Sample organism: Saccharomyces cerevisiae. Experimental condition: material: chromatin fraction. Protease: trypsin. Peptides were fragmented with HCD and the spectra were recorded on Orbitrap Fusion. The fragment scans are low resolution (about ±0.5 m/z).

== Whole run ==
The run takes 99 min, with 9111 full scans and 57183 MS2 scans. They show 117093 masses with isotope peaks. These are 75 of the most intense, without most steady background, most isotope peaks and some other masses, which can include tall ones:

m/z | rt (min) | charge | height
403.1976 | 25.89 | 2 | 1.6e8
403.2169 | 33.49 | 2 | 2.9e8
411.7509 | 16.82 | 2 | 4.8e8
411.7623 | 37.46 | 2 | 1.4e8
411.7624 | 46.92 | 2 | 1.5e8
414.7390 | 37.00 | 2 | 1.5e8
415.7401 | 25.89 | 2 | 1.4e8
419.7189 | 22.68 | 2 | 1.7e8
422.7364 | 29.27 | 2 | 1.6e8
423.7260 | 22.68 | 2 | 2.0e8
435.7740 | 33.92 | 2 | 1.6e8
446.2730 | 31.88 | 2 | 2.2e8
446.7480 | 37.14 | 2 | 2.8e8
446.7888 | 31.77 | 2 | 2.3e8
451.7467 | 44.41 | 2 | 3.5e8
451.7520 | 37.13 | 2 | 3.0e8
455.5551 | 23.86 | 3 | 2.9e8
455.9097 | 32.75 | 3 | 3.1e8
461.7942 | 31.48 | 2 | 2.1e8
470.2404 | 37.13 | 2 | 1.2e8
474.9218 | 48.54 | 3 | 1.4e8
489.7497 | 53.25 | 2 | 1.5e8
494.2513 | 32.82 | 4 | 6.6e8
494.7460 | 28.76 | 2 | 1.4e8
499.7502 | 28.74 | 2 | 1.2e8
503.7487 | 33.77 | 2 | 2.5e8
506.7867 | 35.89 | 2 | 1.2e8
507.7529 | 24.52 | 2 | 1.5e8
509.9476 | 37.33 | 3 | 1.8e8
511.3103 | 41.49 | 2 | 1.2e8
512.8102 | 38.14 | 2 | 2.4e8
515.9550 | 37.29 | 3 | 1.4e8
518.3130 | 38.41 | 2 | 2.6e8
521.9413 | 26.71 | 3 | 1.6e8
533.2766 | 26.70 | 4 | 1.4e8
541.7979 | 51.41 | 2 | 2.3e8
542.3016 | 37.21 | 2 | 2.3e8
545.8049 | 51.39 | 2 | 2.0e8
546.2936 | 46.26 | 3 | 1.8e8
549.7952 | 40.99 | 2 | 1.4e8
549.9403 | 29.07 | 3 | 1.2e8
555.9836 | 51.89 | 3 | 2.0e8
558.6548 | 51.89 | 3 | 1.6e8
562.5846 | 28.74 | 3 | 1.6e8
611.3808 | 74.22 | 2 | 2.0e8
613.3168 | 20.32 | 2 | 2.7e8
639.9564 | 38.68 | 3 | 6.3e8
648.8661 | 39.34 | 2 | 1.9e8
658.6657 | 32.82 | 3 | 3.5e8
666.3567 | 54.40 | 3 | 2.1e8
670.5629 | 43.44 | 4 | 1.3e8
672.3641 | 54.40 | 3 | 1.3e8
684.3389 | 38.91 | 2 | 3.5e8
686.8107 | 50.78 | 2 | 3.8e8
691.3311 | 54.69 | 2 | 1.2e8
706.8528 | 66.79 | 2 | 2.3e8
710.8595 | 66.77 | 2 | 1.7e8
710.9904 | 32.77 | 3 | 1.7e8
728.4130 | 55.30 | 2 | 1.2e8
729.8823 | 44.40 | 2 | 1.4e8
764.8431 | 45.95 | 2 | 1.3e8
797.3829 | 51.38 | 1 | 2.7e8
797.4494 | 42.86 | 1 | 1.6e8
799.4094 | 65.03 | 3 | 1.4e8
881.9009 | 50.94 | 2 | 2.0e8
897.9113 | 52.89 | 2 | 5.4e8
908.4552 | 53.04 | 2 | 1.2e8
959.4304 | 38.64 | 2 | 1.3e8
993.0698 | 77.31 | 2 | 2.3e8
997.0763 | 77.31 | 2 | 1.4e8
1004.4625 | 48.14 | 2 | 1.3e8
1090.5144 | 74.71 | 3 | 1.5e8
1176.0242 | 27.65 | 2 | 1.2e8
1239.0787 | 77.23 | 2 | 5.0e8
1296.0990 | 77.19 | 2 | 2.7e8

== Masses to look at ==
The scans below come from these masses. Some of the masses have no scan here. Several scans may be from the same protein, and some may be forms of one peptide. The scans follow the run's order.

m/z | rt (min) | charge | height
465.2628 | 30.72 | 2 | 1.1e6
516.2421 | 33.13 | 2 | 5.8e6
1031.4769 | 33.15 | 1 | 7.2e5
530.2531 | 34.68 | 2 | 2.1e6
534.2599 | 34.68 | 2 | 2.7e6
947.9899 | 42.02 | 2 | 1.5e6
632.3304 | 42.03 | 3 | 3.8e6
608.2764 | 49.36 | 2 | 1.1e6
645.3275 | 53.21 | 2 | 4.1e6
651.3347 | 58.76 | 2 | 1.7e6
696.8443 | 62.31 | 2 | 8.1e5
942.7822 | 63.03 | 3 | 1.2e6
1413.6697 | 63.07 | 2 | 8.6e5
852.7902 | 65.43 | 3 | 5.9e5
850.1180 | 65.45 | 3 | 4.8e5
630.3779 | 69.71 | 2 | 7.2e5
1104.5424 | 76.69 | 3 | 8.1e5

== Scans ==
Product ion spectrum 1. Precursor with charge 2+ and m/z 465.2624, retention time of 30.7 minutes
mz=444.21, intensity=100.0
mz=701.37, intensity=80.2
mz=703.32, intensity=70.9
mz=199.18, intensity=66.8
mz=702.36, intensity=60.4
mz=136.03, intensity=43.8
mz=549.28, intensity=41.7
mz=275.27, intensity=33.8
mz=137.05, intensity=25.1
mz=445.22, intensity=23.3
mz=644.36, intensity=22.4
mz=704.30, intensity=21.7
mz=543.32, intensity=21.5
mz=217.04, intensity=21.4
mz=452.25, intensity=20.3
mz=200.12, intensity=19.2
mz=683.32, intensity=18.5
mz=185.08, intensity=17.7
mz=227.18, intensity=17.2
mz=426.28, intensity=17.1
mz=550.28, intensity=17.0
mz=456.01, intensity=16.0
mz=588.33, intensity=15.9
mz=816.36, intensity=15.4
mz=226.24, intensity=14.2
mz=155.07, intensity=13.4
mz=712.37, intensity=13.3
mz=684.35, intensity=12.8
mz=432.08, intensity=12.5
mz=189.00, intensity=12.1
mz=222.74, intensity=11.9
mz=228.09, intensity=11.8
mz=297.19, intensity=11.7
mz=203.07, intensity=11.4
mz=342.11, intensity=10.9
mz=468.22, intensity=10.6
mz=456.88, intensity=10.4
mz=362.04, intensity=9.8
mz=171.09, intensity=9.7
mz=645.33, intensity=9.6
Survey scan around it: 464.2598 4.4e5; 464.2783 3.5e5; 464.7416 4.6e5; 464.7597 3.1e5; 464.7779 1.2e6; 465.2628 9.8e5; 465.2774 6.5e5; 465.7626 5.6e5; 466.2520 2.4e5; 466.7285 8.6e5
Interpreted peaks:
ion	m/z
y1 +K[Label:13C(6)15N(2)]	155.07
y2 +A	226.24
y3 +A	297.19
y6 +AGY	588.33
y7 +D	703.32
y8 +L	816.36
b2 +LL	227.18
b3 +D	342.11
b5-H2O	452.25
a2	199.18
Y immonium	136.03
Putative IDs:
#1 LLDAGYAAK[Label:13C(6)15N(2)] | 99%
Protein: Serine/threonine-protein phosphatase PP-Z1 (PPZ1, P26570) (or a close relative)

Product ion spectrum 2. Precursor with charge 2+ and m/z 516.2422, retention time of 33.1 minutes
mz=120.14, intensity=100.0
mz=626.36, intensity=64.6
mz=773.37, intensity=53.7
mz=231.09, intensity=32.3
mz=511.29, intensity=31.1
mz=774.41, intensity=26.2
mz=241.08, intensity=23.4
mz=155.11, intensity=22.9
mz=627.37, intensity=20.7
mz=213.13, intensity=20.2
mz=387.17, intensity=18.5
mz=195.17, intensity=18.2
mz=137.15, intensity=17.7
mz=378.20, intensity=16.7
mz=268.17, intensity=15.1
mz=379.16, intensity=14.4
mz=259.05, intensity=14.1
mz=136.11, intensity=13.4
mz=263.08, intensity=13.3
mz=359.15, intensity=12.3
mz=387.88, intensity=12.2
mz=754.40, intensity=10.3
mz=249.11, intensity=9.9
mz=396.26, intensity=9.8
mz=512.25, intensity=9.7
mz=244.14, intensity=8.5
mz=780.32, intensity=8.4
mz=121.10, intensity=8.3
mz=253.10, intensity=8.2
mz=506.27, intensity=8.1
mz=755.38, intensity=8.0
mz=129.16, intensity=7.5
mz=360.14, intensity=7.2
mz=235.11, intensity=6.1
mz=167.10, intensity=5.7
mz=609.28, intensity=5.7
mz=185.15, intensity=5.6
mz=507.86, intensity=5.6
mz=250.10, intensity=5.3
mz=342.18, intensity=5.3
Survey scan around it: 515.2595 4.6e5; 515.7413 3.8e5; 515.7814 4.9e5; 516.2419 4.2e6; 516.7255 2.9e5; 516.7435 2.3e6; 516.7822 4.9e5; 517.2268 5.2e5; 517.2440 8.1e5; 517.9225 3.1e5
Interpreted peaks:
ion	m/z
y1 +K[Label:13C(6)15N(2)]	155.11
y2 +L	268.17
y3 +Q	396.26
y4 +D	511.29
y5 +D	626.36
y6 +F	773.37
y6^2+	387.17
b2 +EE	259.05
y1-H2O	137.15
y5-NH3	609.28
b2-H2O	241.08
a2	231.09
a3 or y3-H2O	378.20
F immonium	120.14
y4 M+1	512.25
y5 M+1	627.37
y6 M+1	774.41
Putative IDs:
#1 EEFDDQLK[Label:13C(6)15N(2)] | 99%
Protein: Heat shock protein SSA2 (SSA2, P10592)

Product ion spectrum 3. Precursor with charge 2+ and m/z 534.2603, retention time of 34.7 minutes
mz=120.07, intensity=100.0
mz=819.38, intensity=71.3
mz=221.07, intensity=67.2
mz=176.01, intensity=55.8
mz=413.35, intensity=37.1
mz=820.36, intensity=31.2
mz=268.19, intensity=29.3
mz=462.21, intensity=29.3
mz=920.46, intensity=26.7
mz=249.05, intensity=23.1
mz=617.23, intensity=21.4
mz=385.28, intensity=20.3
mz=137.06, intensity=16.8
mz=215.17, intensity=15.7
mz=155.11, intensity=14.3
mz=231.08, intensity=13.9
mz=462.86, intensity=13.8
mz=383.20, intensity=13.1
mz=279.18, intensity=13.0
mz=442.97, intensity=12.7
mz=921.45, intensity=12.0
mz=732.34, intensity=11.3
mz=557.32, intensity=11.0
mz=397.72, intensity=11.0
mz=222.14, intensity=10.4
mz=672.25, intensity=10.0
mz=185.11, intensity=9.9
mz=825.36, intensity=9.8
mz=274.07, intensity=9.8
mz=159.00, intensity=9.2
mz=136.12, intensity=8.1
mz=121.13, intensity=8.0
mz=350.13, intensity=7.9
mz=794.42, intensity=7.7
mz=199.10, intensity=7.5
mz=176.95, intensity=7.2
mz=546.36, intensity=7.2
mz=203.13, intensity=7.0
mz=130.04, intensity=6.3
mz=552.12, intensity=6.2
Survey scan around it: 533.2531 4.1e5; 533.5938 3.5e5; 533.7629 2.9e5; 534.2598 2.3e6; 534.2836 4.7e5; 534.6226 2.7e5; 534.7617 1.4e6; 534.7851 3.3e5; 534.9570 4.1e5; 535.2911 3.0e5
Interpreted peaks:
ion	m/z
y1 +K[Label:13C(6)15N(2)]	155.11
y2 +L	268.19
y3 +D	383.20
y4 +Y	546.36
y5 +A	617.23
y6 +D	732.34
y7 +S	819.38
y8 +T	920.46
b2 +FT	249.05
y1-H2O	137.06
b2-H2O	231.08
a2	221.07
Y immonium	136.12
y7 M+1	820.36
y8 M+1	921.45
Putative IDs:
#1 FTSDAYDLK[Label:13C(6)15N(2)] | 99%
Protein: V0 assembly protein 1 (VOA1, P53262)

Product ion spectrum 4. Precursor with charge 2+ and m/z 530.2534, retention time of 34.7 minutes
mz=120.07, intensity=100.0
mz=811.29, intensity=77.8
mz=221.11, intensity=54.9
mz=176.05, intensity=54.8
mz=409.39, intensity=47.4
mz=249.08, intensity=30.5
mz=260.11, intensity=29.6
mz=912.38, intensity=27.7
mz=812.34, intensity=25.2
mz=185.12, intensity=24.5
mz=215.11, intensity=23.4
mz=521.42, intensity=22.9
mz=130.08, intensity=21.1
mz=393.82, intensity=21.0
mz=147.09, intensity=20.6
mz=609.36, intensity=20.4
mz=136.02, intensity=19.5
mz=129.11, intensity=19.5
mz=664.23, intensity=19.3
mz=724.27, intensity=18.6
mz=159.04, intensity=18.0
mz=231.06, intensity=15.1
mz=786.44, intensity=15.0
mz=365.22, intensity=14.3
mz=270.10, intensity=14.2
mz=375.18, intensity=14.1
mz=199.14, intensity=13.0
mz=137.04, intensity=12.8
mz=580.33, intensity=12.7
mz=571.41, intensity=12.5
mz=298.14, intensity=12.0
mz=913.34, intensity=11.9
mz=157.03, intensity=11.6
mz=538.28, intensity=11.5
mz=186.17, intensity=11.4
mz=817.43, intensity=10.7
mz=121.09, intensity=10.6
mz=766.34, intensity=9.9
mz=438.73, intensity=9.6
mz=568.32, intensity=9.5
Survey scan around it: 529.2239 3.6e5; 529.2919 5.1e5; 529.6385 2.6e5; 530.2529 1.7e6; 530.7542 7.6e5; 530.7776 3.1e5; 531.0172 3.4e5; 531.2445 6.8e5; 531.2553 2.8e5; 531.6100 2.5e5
Against scan 3, this peptide measures about 8.01 Da lighter. Shared peaks include that scan's b2. Moved by the same mass: that scan's y1 to 147.09, y2 to 260.11, y3 to 375.18, y4 to 538.28, y5 to 609.36.
Interpreted peaks:
ion	m/z
y1 +K	147.09
y2 +L	260.11
y3 +D	375.18
y4 +Y	538.28
y5 +A	609.36
y6 +D	724.27
y7 +S	811.29
y8 +T	912.38
b2 +FT	249.08
y1-H2O	129.11
y1-NH3	130.08
b2-H2O	231.06
a2	221.11
p-H2O^2+	521.42
Y immonium	136.02
y7 M+1	812.34
Putative IDs:
#1 FTSDAYDLK | 99%
Protein: V0 assembly protein 1 (VOA1, P53262)

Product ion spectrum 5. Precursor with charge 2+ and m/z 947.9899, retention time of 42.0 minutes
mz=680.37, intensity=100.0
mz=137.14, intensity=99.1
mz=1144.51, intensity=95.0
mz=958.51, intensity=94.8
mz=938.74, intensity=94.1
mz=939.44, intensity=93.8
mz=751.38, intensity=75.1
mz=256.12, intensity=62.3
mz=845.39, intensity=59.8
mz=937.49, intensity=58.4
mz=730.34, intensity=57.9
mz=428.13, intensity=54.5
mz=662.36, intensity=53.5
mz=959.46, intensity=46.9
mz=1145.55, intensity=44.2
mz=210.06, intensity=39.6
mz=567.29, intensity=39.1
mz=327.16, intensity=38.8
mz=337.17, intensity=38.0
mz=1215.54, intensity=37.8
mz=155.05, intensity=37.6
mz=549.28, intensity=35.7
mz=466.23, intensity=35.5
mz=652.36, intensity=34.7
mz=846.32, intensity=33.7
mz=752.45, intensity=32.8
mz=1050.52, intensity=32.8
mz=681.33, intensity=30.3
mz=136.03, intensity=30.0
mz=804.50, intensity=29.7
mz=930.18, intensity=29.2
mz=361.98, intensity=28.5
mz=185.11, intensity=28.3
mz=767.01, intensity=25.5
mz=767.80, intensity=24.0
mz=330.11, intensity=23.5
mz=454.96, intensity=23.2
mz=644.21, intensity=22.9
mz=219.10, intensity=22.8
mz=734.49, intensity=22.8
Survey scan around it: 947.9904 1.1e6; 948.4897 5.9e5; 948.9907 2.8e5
Interpreted peaks:
ion	m/z
y1 +K[Label:13C(6)15N(2)]	155.05
y2 +T	256.12
y3 +A	327.16
y4 +T	428.13
y7 +SNT	730.34
y8 +D	845.39
y9 +L	958.51
y10 +W	1144.51
y11 +A	1215.54
b3 +K[Label:13C(6)15N(2)]AE	337.17
b4 +E	466.23
b5 +T	567.29
b6 +I	680.37
b7 +A	751.38
b8 +W	937.49
b9 +L	1050.52
y1-H2O	137.14
b5-H2O	549.28
b6-H2O	662.36
a6	652.36
b13^2+ or b7-NH3	734.49
p-H2O^2+	938.74
b6 M+1	681.33
b7 M+1	752.45
y8 M+1	846.32
y9 M+1	959.46
y10 M+1	1145.55
Putative IDs:
#1 K[Label:13C(6)15N(2)]AEETIAWLDSNTTATK[Label:13C(6)15N(2)] | 99%
Protein: Heat shock protein SSA2 (SSA2, P10592)

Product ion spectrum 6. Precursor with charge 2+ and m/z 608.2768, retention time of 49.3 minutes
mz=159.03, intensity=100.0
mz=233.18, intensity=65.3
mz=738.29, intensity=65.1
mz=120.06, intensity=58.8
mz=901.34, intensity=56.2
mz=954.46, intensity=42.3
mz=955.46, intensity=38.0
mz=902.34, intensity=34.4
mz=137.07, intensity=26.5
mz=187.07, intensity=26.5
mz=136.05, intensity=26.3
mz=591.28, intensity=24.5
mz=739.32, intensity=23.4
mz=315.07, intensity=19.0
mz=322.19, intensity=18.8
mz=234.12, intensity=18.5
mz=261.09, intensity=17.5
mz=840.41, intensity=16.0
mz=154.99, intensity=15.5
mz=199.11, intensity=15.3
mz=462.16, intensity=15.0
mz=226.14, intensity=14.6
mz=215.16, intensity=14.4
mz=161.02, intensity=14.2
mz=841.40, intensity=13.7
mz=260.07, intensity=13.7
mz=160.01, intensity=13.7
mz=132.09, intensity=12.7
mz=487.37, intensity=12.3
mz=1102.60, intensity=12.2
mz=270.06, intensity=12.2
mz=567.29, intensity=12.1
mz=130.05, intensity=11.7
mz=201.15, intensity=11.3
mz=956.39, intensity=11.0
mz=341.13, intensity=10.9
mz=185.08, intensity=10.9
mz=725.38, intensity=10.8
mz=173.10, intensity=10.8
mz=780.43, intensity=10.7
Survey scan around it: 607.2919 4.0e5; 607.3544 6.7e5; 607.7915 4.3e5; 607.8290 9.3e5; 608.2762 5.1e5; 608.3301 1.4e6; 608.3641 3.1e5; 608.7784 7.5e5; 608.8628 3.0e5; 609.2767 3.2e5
Interpreted peaks:
ion	m/z
y1 +R[Label:13C(6)15N(4)]	185.08
y3 +NY	462.16
y4 +E	591.28
y5 +F	738.29
y6 +Y	901.34
b3 +GAW	315.07
F immonium	120.06
Y immonium	136.05
W immonium	159.03
y5 M+1	739.32
y6 M+1	902.34
Putative IDs:
#1 GAWYFENYR[Label:13C(6)15N(4)] | 99%
Protein: Plasma membrane iron permease (FTR1, P40088)

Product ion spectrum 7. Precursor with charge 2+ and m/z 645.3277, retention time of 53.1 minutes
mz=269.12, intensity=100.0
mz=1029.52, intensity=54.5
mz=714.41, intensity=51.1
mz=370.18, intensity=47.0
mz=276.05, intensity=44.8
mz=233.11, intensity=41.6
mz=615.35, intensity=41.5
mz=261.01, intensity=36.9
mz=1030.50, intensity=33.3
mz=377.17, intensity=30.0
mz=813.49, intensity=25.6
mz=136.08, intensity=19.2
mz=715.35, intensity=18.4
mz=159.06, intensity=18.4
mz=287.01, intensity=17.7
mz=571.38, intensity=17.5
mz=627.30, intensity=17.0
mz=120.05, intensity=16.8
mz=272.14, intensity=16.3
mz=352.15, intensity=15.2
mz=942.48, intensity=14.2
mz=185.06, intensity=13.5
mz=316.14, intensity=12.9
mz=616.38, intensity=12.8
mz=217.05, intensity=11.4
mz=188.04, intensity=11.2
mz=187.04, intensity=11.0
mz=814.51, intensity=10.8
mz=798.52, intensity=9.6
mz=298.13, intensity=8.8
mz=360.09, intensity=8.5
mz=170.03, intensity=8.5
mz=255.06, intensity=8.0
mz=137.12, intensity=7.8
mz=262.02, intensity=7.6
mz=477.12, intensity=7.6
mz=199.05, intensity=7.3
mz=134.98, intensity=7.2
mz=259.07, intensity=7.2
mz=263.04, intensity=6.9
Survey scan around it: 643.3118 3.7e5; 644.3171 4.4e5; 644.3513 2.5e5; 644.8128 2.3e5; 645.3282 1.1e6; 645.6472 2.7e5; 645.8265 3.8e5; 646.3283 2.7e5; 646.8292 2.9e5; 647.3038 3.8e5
Interpreted peaks:
ion	m/z
y1 +R[Label:13C(6)15N(4)]	185.06
y2 +L	298.13
y5 +SMV	615.35
y6 +V	714.41
y7 +V	813.49
y8 +E	942.48
y9 +S	1029.52
b2 +ME	261.01
b4 +SE	477.12
a2	233.11
y5 M+1	616.38
y6 M+1	715.35
y7 M+1	814.51
y9 M+1	1030.50
Putative IDs:
#1 MESEVVSMVLR[Label:13C(6)15N(4)] | 99%
Protein: Sphingosine-1-phosphate lyase (DPL1, Q05567)

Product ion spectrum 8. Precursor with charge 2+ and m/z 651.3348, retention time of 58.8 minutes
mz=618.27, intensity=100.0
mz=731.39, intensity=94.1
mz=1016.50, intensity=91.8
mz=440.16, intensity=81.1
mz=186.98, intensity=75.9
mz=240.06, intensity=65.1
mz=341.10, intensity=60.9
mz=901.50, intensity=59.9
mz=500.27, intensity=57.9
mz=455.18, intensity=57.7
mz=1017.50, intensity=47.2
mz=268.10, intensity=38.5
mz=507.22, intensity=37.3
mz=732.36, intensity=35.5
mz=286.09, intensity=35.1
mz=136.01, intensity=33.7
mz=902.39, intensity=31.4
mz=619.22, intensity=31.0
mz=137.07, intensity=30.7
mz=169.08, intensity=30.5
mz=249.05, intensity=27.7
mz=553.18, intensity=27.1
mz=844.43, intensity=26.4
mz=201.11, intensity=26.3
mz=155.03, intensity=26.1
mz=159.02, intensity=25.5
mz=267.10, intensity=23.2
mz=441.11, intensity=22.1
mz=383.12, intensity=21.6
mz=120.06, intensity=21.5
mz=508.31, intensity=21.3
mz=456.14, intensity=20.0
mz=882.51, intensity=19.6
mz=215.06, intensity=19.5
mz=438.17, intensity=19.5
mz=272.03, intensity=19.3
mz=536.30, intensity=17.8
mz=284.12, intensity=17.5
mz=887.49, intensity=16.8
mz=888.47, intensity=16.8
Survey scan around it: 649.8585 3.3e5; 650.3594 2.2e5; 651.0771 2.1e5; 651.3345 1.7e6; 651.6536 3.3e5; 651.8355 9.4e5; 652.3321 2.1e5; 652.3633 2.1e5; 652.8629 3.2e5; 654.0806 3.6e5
Interpreted peaks:
ion	m/z
y1 +K[Label:13C(6)15N(2)]	155.03
y2 +W	341.10
y3 +N	455.18
y4 +Y	618.27
y5 +L	731.39
y6 +L	844.43
y7 +G	901.50
y8 +D	1016.50
b2 +EG	186.98
b3 +V	286.09
y3-NH3	438.17
b2-H2O	169.08
b3-H2O	268.10
b4-H2O	383.12
b5-H2O	440.16
b6-H2O	553.18
Y immonium	136.01
b5-H2O M+1	441.11
y3 M+1	456.14
y4 M+1	619.22
y5 M+1	732.36
y7 M+1	902.39
y8 M+1	1017.50
Putative IDs:
#1 EGVDGLLYNWK[Label:13C(6)15N(2)] | 99%
Protein: Protein PET10 (PET10, P36139)

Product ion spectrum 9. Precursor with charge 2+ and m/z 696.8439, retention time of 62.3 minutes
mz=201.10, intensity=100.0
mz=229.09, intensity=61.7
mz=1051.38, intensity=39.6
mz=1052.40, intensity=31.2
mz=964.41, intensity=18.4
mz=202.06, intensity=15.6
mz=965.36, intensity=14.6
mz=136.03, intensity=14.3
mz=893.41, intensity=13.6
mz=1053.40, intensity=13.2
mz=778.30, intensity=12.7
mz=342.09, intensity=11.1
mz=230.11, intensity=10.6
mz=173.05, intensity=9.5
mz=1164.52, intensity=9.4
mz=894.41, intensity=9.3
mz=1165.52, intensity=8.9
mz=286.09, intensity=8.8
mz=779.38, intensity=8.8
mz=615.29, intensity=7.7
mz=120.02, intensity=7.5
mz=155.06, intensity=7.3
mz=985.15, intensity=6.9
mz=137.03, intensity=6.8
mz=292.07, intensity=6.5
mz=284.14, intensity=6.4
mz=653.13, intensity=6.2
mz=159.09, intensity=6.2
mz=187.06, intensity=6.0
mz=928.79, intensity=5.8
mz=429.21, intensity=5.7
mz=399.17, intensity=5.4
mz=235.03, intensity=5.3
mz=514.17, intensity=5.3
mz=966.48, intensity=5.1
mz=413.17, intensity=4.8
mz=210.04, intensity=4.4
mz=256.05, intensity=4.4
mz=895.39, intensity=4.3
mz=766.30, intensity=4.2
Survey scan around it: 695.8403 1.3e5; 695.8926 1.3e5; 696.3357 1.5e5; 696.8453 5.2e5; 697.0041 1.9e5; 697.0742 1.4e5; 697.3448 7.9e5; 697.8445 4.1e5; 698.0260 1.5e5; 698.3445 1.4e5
Interpreted peaks:
ion	m/z
y1 +K[Label:13C(6)15N(2)]	155.06
y2 +M	286.09
y3 +I	399.17
y4 +D	514.17
y7 +DYT	893.41
y8 +A	964.41
y9 +S	1051.38
y10 +L	1164.52
b2 +DI	229.09
b3 +L	342.09
b4 +S	429.21
a2	201.10
y6 or b7	778.30
Y immonium	136.03
y7 M+1	894.41
y9 M+1	1052.40
Putative IDs:
#1 DILSADYTDIMK[Label:13C(6)15N(2)] | 99%
Protein: Transposon Ty1-NL1 Gag-Pol polyprotein (TY1B-NL1, Q12112) (or a close relative)

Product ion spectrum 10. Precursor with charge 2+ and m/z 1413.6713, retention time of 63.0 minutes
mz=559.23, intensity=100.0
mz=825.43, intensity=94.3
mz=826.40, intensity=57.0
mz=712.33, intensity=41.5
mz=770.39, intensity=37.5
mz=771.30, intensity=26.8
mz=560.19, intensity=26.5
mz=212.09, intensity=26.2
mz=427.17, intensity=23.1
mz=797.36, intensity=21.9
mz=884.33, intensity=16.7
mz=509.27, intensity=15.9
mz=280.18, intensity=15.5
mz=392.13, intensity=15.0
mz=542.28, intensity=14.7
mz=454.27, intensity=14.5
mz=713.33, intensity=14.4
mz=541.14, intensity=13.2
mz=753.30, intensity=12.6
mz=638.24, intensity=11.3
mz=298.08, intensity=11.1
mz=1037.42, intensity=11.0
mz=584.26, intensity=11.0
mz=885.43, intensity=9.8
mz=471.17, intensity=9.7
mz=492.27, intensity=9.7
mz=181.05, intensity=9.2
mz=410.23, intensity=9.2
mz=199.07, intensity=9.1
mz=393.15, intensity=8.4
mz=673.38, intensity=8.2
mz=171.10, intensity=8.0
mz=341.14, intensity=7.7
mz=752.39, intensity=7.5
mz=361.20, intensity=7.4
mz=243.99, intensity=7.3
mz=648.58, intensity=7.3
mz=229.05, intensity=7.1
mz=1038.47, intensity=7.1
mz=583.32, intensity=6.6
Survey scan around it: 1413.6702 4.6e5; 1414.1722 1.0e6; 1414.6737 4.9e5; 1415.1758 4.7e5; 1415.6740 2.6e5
Interpreted peaks:
ion	m/z
y3 +VEN	361.20
y5 +PT	559.23
y6 +N	673.38
y7 +P	770.39
y8 +N	884.33
b3 +RIA	341.14
b4 +I	454.27
b5 +E	583.32
b6 +E	712.33
b7 +I	825.43
b9 +PD	1037.42
y2-H2O	243.99
y5-H2O	541.14
y5-NH3	542.28
y7-H2O	752.39
y7-NH3	753.30
a7	797.36
y5 M+1	560.19
b6 M+1	713.33
b7 M+1	826.40
y8 M+1	885.43
b9 M+1	1038.47
Putative IDs:
#1 RIAIEEIPDEELEFEENPNPTVEN | 90%
Protein: Heat shock protein 42 (HSP42, Q12329)

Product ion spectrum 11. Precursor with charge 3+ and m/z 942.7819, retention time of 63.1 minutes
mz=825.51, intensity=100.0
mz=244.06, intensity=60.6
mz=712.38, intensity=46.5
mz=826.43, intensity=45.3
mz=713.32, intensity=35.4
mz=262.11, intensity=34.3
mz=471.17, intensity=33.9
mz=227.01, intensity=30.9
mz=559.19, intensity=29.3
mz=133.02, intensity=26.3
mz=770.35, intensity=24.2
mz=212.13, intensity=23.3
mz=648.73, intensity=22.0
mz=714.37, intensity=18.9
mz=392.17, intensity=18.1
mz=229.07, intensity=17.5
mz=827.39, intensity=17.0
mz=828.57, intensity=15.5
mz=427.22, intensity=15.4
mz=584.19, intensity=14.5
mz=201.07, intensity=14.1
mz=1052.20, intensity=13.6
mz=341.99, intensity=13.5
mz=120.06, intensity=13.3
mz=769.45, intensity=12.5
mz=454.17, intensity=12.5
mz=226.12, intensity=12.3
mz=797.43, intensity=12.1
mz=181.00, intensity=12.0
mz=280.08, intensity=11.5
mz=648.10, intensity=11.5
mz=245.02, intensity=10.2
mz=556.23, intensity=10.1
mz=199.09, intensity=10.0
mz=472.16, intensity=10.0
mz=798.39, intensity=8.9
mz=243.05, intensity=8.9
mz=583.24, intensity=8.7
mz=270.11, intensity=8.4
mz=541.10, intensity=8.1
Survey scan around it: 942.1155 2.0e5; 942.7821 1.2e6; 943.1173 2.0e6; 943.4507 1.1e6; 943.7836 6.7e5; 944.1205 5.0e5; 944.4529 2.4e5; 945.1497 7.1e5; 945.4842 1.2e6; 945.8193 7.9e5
The same neutral mass as scan 10, at another charge and at about the same time. Recurring here: that scan's b4, b5, b6, b7, y5 and y7.
Interpreted peaks:
ion	m/z
y1 +N	133.02
y2 +E	262.11
y5 +PTV	559.19
y7 +PN	770.35
b2 +RI	270.11
b4 +AI	454.17
b5 +E	583.24
b6 +E	712.38
b7 +I	825.51
b13^2+	769.45
y2-H2O	244.06
a7	797.43
F immonium	120.06
b7 M+1	826.43
Putative IDs:
#1 RIAIEEIPDEELEFEENPNPTVEN | 99%
Protein: Heat shock protein 42 (HSP42, Q12329)

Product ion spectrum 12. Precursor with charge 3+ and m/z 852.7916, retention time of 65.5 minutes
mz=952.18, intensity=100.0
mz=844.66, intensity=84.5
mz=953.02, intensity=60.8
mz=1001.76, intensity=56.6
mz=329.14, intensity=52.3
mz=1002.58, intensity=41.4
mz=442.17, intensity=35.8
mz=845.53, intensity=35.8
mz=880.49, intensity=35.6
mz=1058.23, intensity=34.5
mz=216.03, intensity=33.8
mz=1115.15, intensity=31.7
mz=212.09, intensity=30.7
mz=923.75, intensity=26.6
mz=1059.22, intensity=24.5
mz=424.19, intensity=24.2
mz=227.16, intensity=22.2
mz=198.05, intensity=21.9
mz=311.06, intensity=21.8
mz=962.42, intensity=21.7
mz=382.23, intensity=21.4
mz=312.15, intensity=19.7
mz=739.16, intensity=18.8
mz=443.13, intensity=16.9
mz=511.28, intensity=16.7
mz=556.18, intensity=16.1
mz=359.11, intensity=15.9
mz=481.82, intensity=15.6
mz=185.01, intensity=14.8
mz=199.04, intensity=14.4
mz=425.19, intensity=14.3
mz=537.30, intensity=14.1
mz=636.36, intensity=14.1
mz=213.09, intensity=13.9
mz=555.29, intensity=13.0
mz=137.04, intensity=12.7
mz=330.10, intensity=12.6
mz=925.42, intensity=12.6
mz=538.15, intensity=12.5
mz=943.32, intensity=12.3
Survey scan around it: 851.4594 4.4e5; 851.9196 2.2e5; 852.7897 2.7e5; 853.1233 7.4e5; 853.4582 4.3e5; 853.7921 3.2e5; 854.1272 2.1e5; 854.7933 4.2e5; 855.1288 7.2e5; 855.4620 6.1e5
Interpreted peaks:
ion	m/z
y2 +GK[Label:13C(6)15N(2)]	212.09
y4 +GL	382.23
y5 +E	511.28
y9	925.42
y16^2+	844.66
y18^2+ +SA	923.75
y19^2+ +G	952.18
y20^2+ +V	1001.76
y21^2+ +L	1058.23
b2 +NT	216.03
b3 +I	329.14
b4 +L	442.17
b5 +L	555.29
y1-H2O	137.04
b2-H2O	198.05
b3-H2O	311.06
b4-H2O	424.19
b5-H2O	537.30
b6-H2O	636.36
y14^2+ or y7	739.16
Putative IDs:
#1 NTILLVGSAPNFPHGIADDIEGLGK[Label:13C(6)15N(2)] | 99%
Protein: Sphingosine-1-phosphate lyase (DPL1, Q05567)

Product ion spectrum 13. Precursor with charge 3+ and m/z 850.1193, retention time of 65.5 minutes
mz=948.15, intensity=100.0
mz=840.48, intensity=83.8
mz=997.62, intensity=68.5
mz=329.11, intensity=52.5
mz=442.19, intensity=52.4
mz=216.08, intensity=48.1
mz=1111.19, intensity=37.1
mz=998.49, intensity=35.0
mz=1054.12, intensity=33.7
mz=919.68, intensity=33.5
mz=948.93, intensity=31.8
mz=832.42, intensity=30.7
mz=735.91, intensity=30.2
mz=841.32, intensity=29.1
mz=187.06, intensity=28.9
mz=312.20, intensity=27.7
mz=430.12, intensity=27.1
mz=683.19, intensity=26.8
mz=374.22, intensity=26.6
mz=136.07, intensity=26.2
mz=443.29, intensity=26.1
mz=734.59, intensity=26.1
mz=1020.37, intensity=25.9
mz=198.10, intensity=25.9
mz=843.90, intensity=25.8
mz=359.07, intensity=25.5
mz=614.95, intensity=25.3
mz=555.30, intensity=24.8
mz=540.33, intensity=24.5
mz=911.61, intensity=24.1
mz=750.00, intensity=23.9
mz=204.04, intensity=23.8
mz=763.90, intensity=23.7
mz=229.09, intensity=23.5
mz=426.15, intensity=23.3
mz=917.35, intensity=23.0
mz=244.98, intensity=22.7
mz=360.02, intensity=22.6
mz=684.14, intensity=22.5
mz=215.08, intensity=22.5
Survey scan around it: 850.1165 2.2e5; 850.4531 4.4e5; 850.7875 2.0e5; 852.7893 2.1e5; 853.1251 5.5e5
Against scan 12, this peptide measures about 8.02 Da lighter. The peaks in common include that scan's b2, b3, b4 and b5. Shifted by that mass, divided by the ion's charge: that scan's y2 to 204.04, y4 to 374.22, y9 to 917.35, y16^2+ to 840.48, y18^2+ to 919.68.
Interpreted peaks:
ion	m/z
y2 +GK	204.04
y4 +GL	374.22
y9	917.35
y16^2+	840.48
y18^2+ +SA	919.68
y19^2+ +G	948.15
y20^2+ +V	997.62
y21^2+ +L	1054.12
b2 +NT	216.08
b3 +I	329.11
b4 +L	442.19
b5 +L	555.30
y2-NH3	187.06
b2-H2O	198.10
b3-NH3	312.20
Putative IDs:
#1 NTILLVGSAPNFPHGIADDIEGLGK | 90%
Protein: Sphingosine-1-phosphate lyase (DPL1, Q05567)

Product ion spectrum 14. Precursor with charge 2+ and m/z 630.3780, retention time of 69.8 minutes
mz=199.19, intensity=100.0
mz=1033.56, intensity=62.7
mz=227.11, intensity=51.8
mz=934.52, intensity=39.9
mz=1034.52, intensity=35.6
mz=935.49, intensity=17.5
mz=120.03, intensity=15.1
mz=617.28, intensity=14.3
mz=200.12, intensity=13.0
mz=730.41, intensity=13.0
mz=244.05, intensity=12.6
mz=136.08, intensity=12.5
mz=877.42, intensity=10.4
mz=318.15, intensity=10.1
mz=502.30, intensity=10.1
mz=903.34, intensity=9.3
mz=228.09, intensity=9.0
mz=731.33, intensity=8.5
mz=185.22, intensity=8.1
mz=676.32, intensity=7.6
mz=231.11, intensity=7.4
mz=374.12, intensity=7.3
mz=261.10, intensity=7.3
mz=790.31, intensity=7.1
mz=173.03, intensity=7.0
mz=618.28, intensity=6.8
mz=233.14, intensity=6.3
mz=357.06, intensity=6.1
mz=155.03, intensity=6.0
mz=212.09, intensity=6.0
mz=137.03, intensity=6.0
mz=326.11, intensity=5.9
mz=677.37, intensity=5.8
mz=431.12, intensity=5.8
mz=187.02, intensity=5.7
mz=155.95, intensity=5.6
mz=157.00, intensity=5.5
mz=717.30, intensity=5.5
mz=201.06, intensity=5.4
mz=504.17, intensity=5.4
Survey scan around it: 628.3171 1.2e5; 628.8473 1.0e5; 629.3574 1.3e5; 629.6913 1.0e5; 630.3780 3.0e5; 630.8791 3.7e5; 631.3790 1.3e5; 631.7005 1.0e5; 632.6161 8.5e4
Interpreted peaks:
ion	m/z
y1 +K[Label:13C(6)15N(2)]	155.03
y2 +Y	318.15
y3 +L	431.12
y4 +A	502.30
y5 +D	617.28
y6 +L	730.41
y7 +F	877.42
y8 +G	934.52
y9 +V	1033.56
b2 +LI	227.11
b3 +V	326.11
a2	199.19
F immonium	120.03
Y immonium	136.08
y5 M+1	618.28
y8 M+1	935.49
y9 M+1	1034.52
Putative IDs:
#1 LIVGFLDALYK[Label:13C(6)15N(2)] | 99%
Protein: Sphingosine-1-phosphate lyase (DPL1, Q05567)

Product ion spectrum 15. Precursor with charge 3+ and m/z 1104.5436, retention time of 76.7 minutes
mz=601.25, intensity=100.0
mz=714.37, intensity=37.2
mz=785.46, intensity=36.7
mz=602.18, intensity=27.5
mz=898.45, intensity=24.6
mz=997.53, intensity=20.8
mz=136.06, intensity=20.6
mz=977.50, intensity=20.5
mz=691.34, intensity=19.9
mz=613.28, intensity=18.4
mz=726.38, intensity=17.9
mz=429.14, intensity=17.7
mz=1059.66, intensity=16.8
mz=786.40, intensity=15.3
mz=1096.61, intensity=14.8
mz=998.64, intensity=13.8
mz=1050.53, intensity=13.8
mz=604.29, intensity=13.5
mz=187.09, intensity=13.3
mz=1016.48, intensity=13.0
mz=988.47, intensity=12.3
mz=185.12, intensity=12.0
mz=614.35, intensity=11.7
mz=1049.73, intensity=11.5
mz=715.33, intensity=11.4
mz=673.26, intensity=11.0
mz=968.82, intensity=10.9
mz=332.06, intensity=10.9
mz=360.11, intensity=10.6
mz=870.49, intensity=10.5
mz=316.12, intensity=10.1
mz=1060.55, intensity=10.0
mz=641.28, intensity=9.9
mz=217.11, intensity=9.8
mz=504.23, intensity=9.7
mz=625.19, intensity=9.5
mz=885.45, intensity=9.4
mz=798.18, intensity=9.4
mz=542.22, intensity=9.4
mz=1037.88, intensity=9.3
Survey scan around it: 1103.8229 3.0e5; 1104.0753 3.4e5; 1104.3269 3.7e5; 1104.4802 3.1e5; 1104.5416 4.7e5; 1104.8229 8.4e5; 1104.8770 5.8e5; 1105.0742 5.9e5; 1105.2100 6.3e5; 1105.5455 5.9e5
Interpreted peaks:
ion	m/z
y5	504.23
y6 +P	601.25
y7 +L	714.37
y8 +A	785.46
y9 +L	898.45
y10 +V	997.53
y11 +V	1096.61
b3 +MDL	360.11
b5 +PF	604.29
b6 +S	691.34
b9 +PEV	1016.48
b17^2+	977.50
b6-H2O	673.26
a3	332.06
a9	988.47
y4-H2O or a4	429.14
Y immonium	136.06
y6 M+1	602.18
y7 M+1	715.33
y8 M+1	786.40
y10 M+1	998.64
Putative IDs:
#1 MDLPFSPEVNVYDTEDTYVVVLALPGANSR | 90%
Protein: Heat shock protein 42 (HSP42, Q12329)

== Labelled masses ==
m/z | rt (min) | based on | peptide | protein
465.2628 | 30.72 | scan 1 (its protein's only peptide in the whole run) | LLDAGYAAK[Label:13C(6)15N(2)] | PPZ1 (or a close relative) (rests on one peptide)
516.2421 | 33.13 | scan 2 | EEFDDQLK[Label:13C(6)15N(2)] | SSA2
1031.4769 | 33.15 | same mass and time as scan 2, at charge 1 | EEFDDQLK[Label:13C(6)15N(2)] | SSA2
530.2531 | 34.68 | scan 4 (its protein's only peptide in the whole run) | FTSDAYDLK | VOA1 (rests on one peptide)
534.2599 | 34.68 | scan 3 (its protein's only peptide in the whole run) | FTSDAYDLK[Label:13C(6)15N(2)] | VOA1 (rests on one peptide)
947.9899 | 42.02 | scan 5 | K[Label:13C(6)15N(2)]AEETIAWLDSNTTATK[Label:13C(6)15N(2)] | SSA2
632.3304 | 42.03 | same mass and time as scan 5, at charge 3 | K[Label:13C(6)15N(2)]AEETIAWLDSNTTATK[Label:13C(6)15N(2)] | SSA2
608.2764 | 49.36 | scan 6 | GAWYFENYR[Label:13C(6)15N(4)] | FTR1
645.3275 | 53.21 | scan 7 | MESEVVSMVLR[Label:13C(6)15N(4)] | DPL1
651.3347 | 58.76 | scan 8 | EGVDGLLYNWK[Label:13C(6)15N(2)] | PET10
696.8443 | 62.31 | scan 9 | DILSADYTDIMK[Label:13C(6)15N(2)] | TY1B-NL1 (or a close relative)
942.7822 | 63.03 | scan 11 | RIAIEEIPDEELEFEENPNPTVEN | HSP42
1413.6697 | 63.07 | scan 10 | RIAIEEIPDEELEFEENPNPTVEN | HSP42
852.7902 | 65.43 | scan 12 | NTILLVGSAPNFPHGIADDIEGLGK[Label:13C(6)15N(2)] | DPL1
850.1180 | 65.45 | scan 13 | NTILLVGSAPNFPHGIADDIEGLGK | DPL1
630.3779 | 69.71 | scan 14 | LIVGFLDALYK[Label:13C(6)15N(2)] | DPL1
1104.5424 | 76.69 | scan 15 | MDLPFSPEVNVYDTEDTYVVVLALPGANSR | HSP42

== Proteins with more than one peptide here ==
- Scans 2 and 5: 2 peptides of Heat shock protein SSA2 (SSA2, P10592). These scans cover residues 568-592 of its 639 residues.
- Scans 7, 12, 13 and 14: 3 peptides of Sphingosine-1-phosphate lyase (DPL1, Q05567). These scans cover residues 208-218, 306-330 and 569-579 of its 589 residues.
- Scans 10, 11 and 15: 2 peptides of Heat shock protein 42 (HSP42, Q12329). These scans cover residues 238-267 and 352-375 of its 375 residues.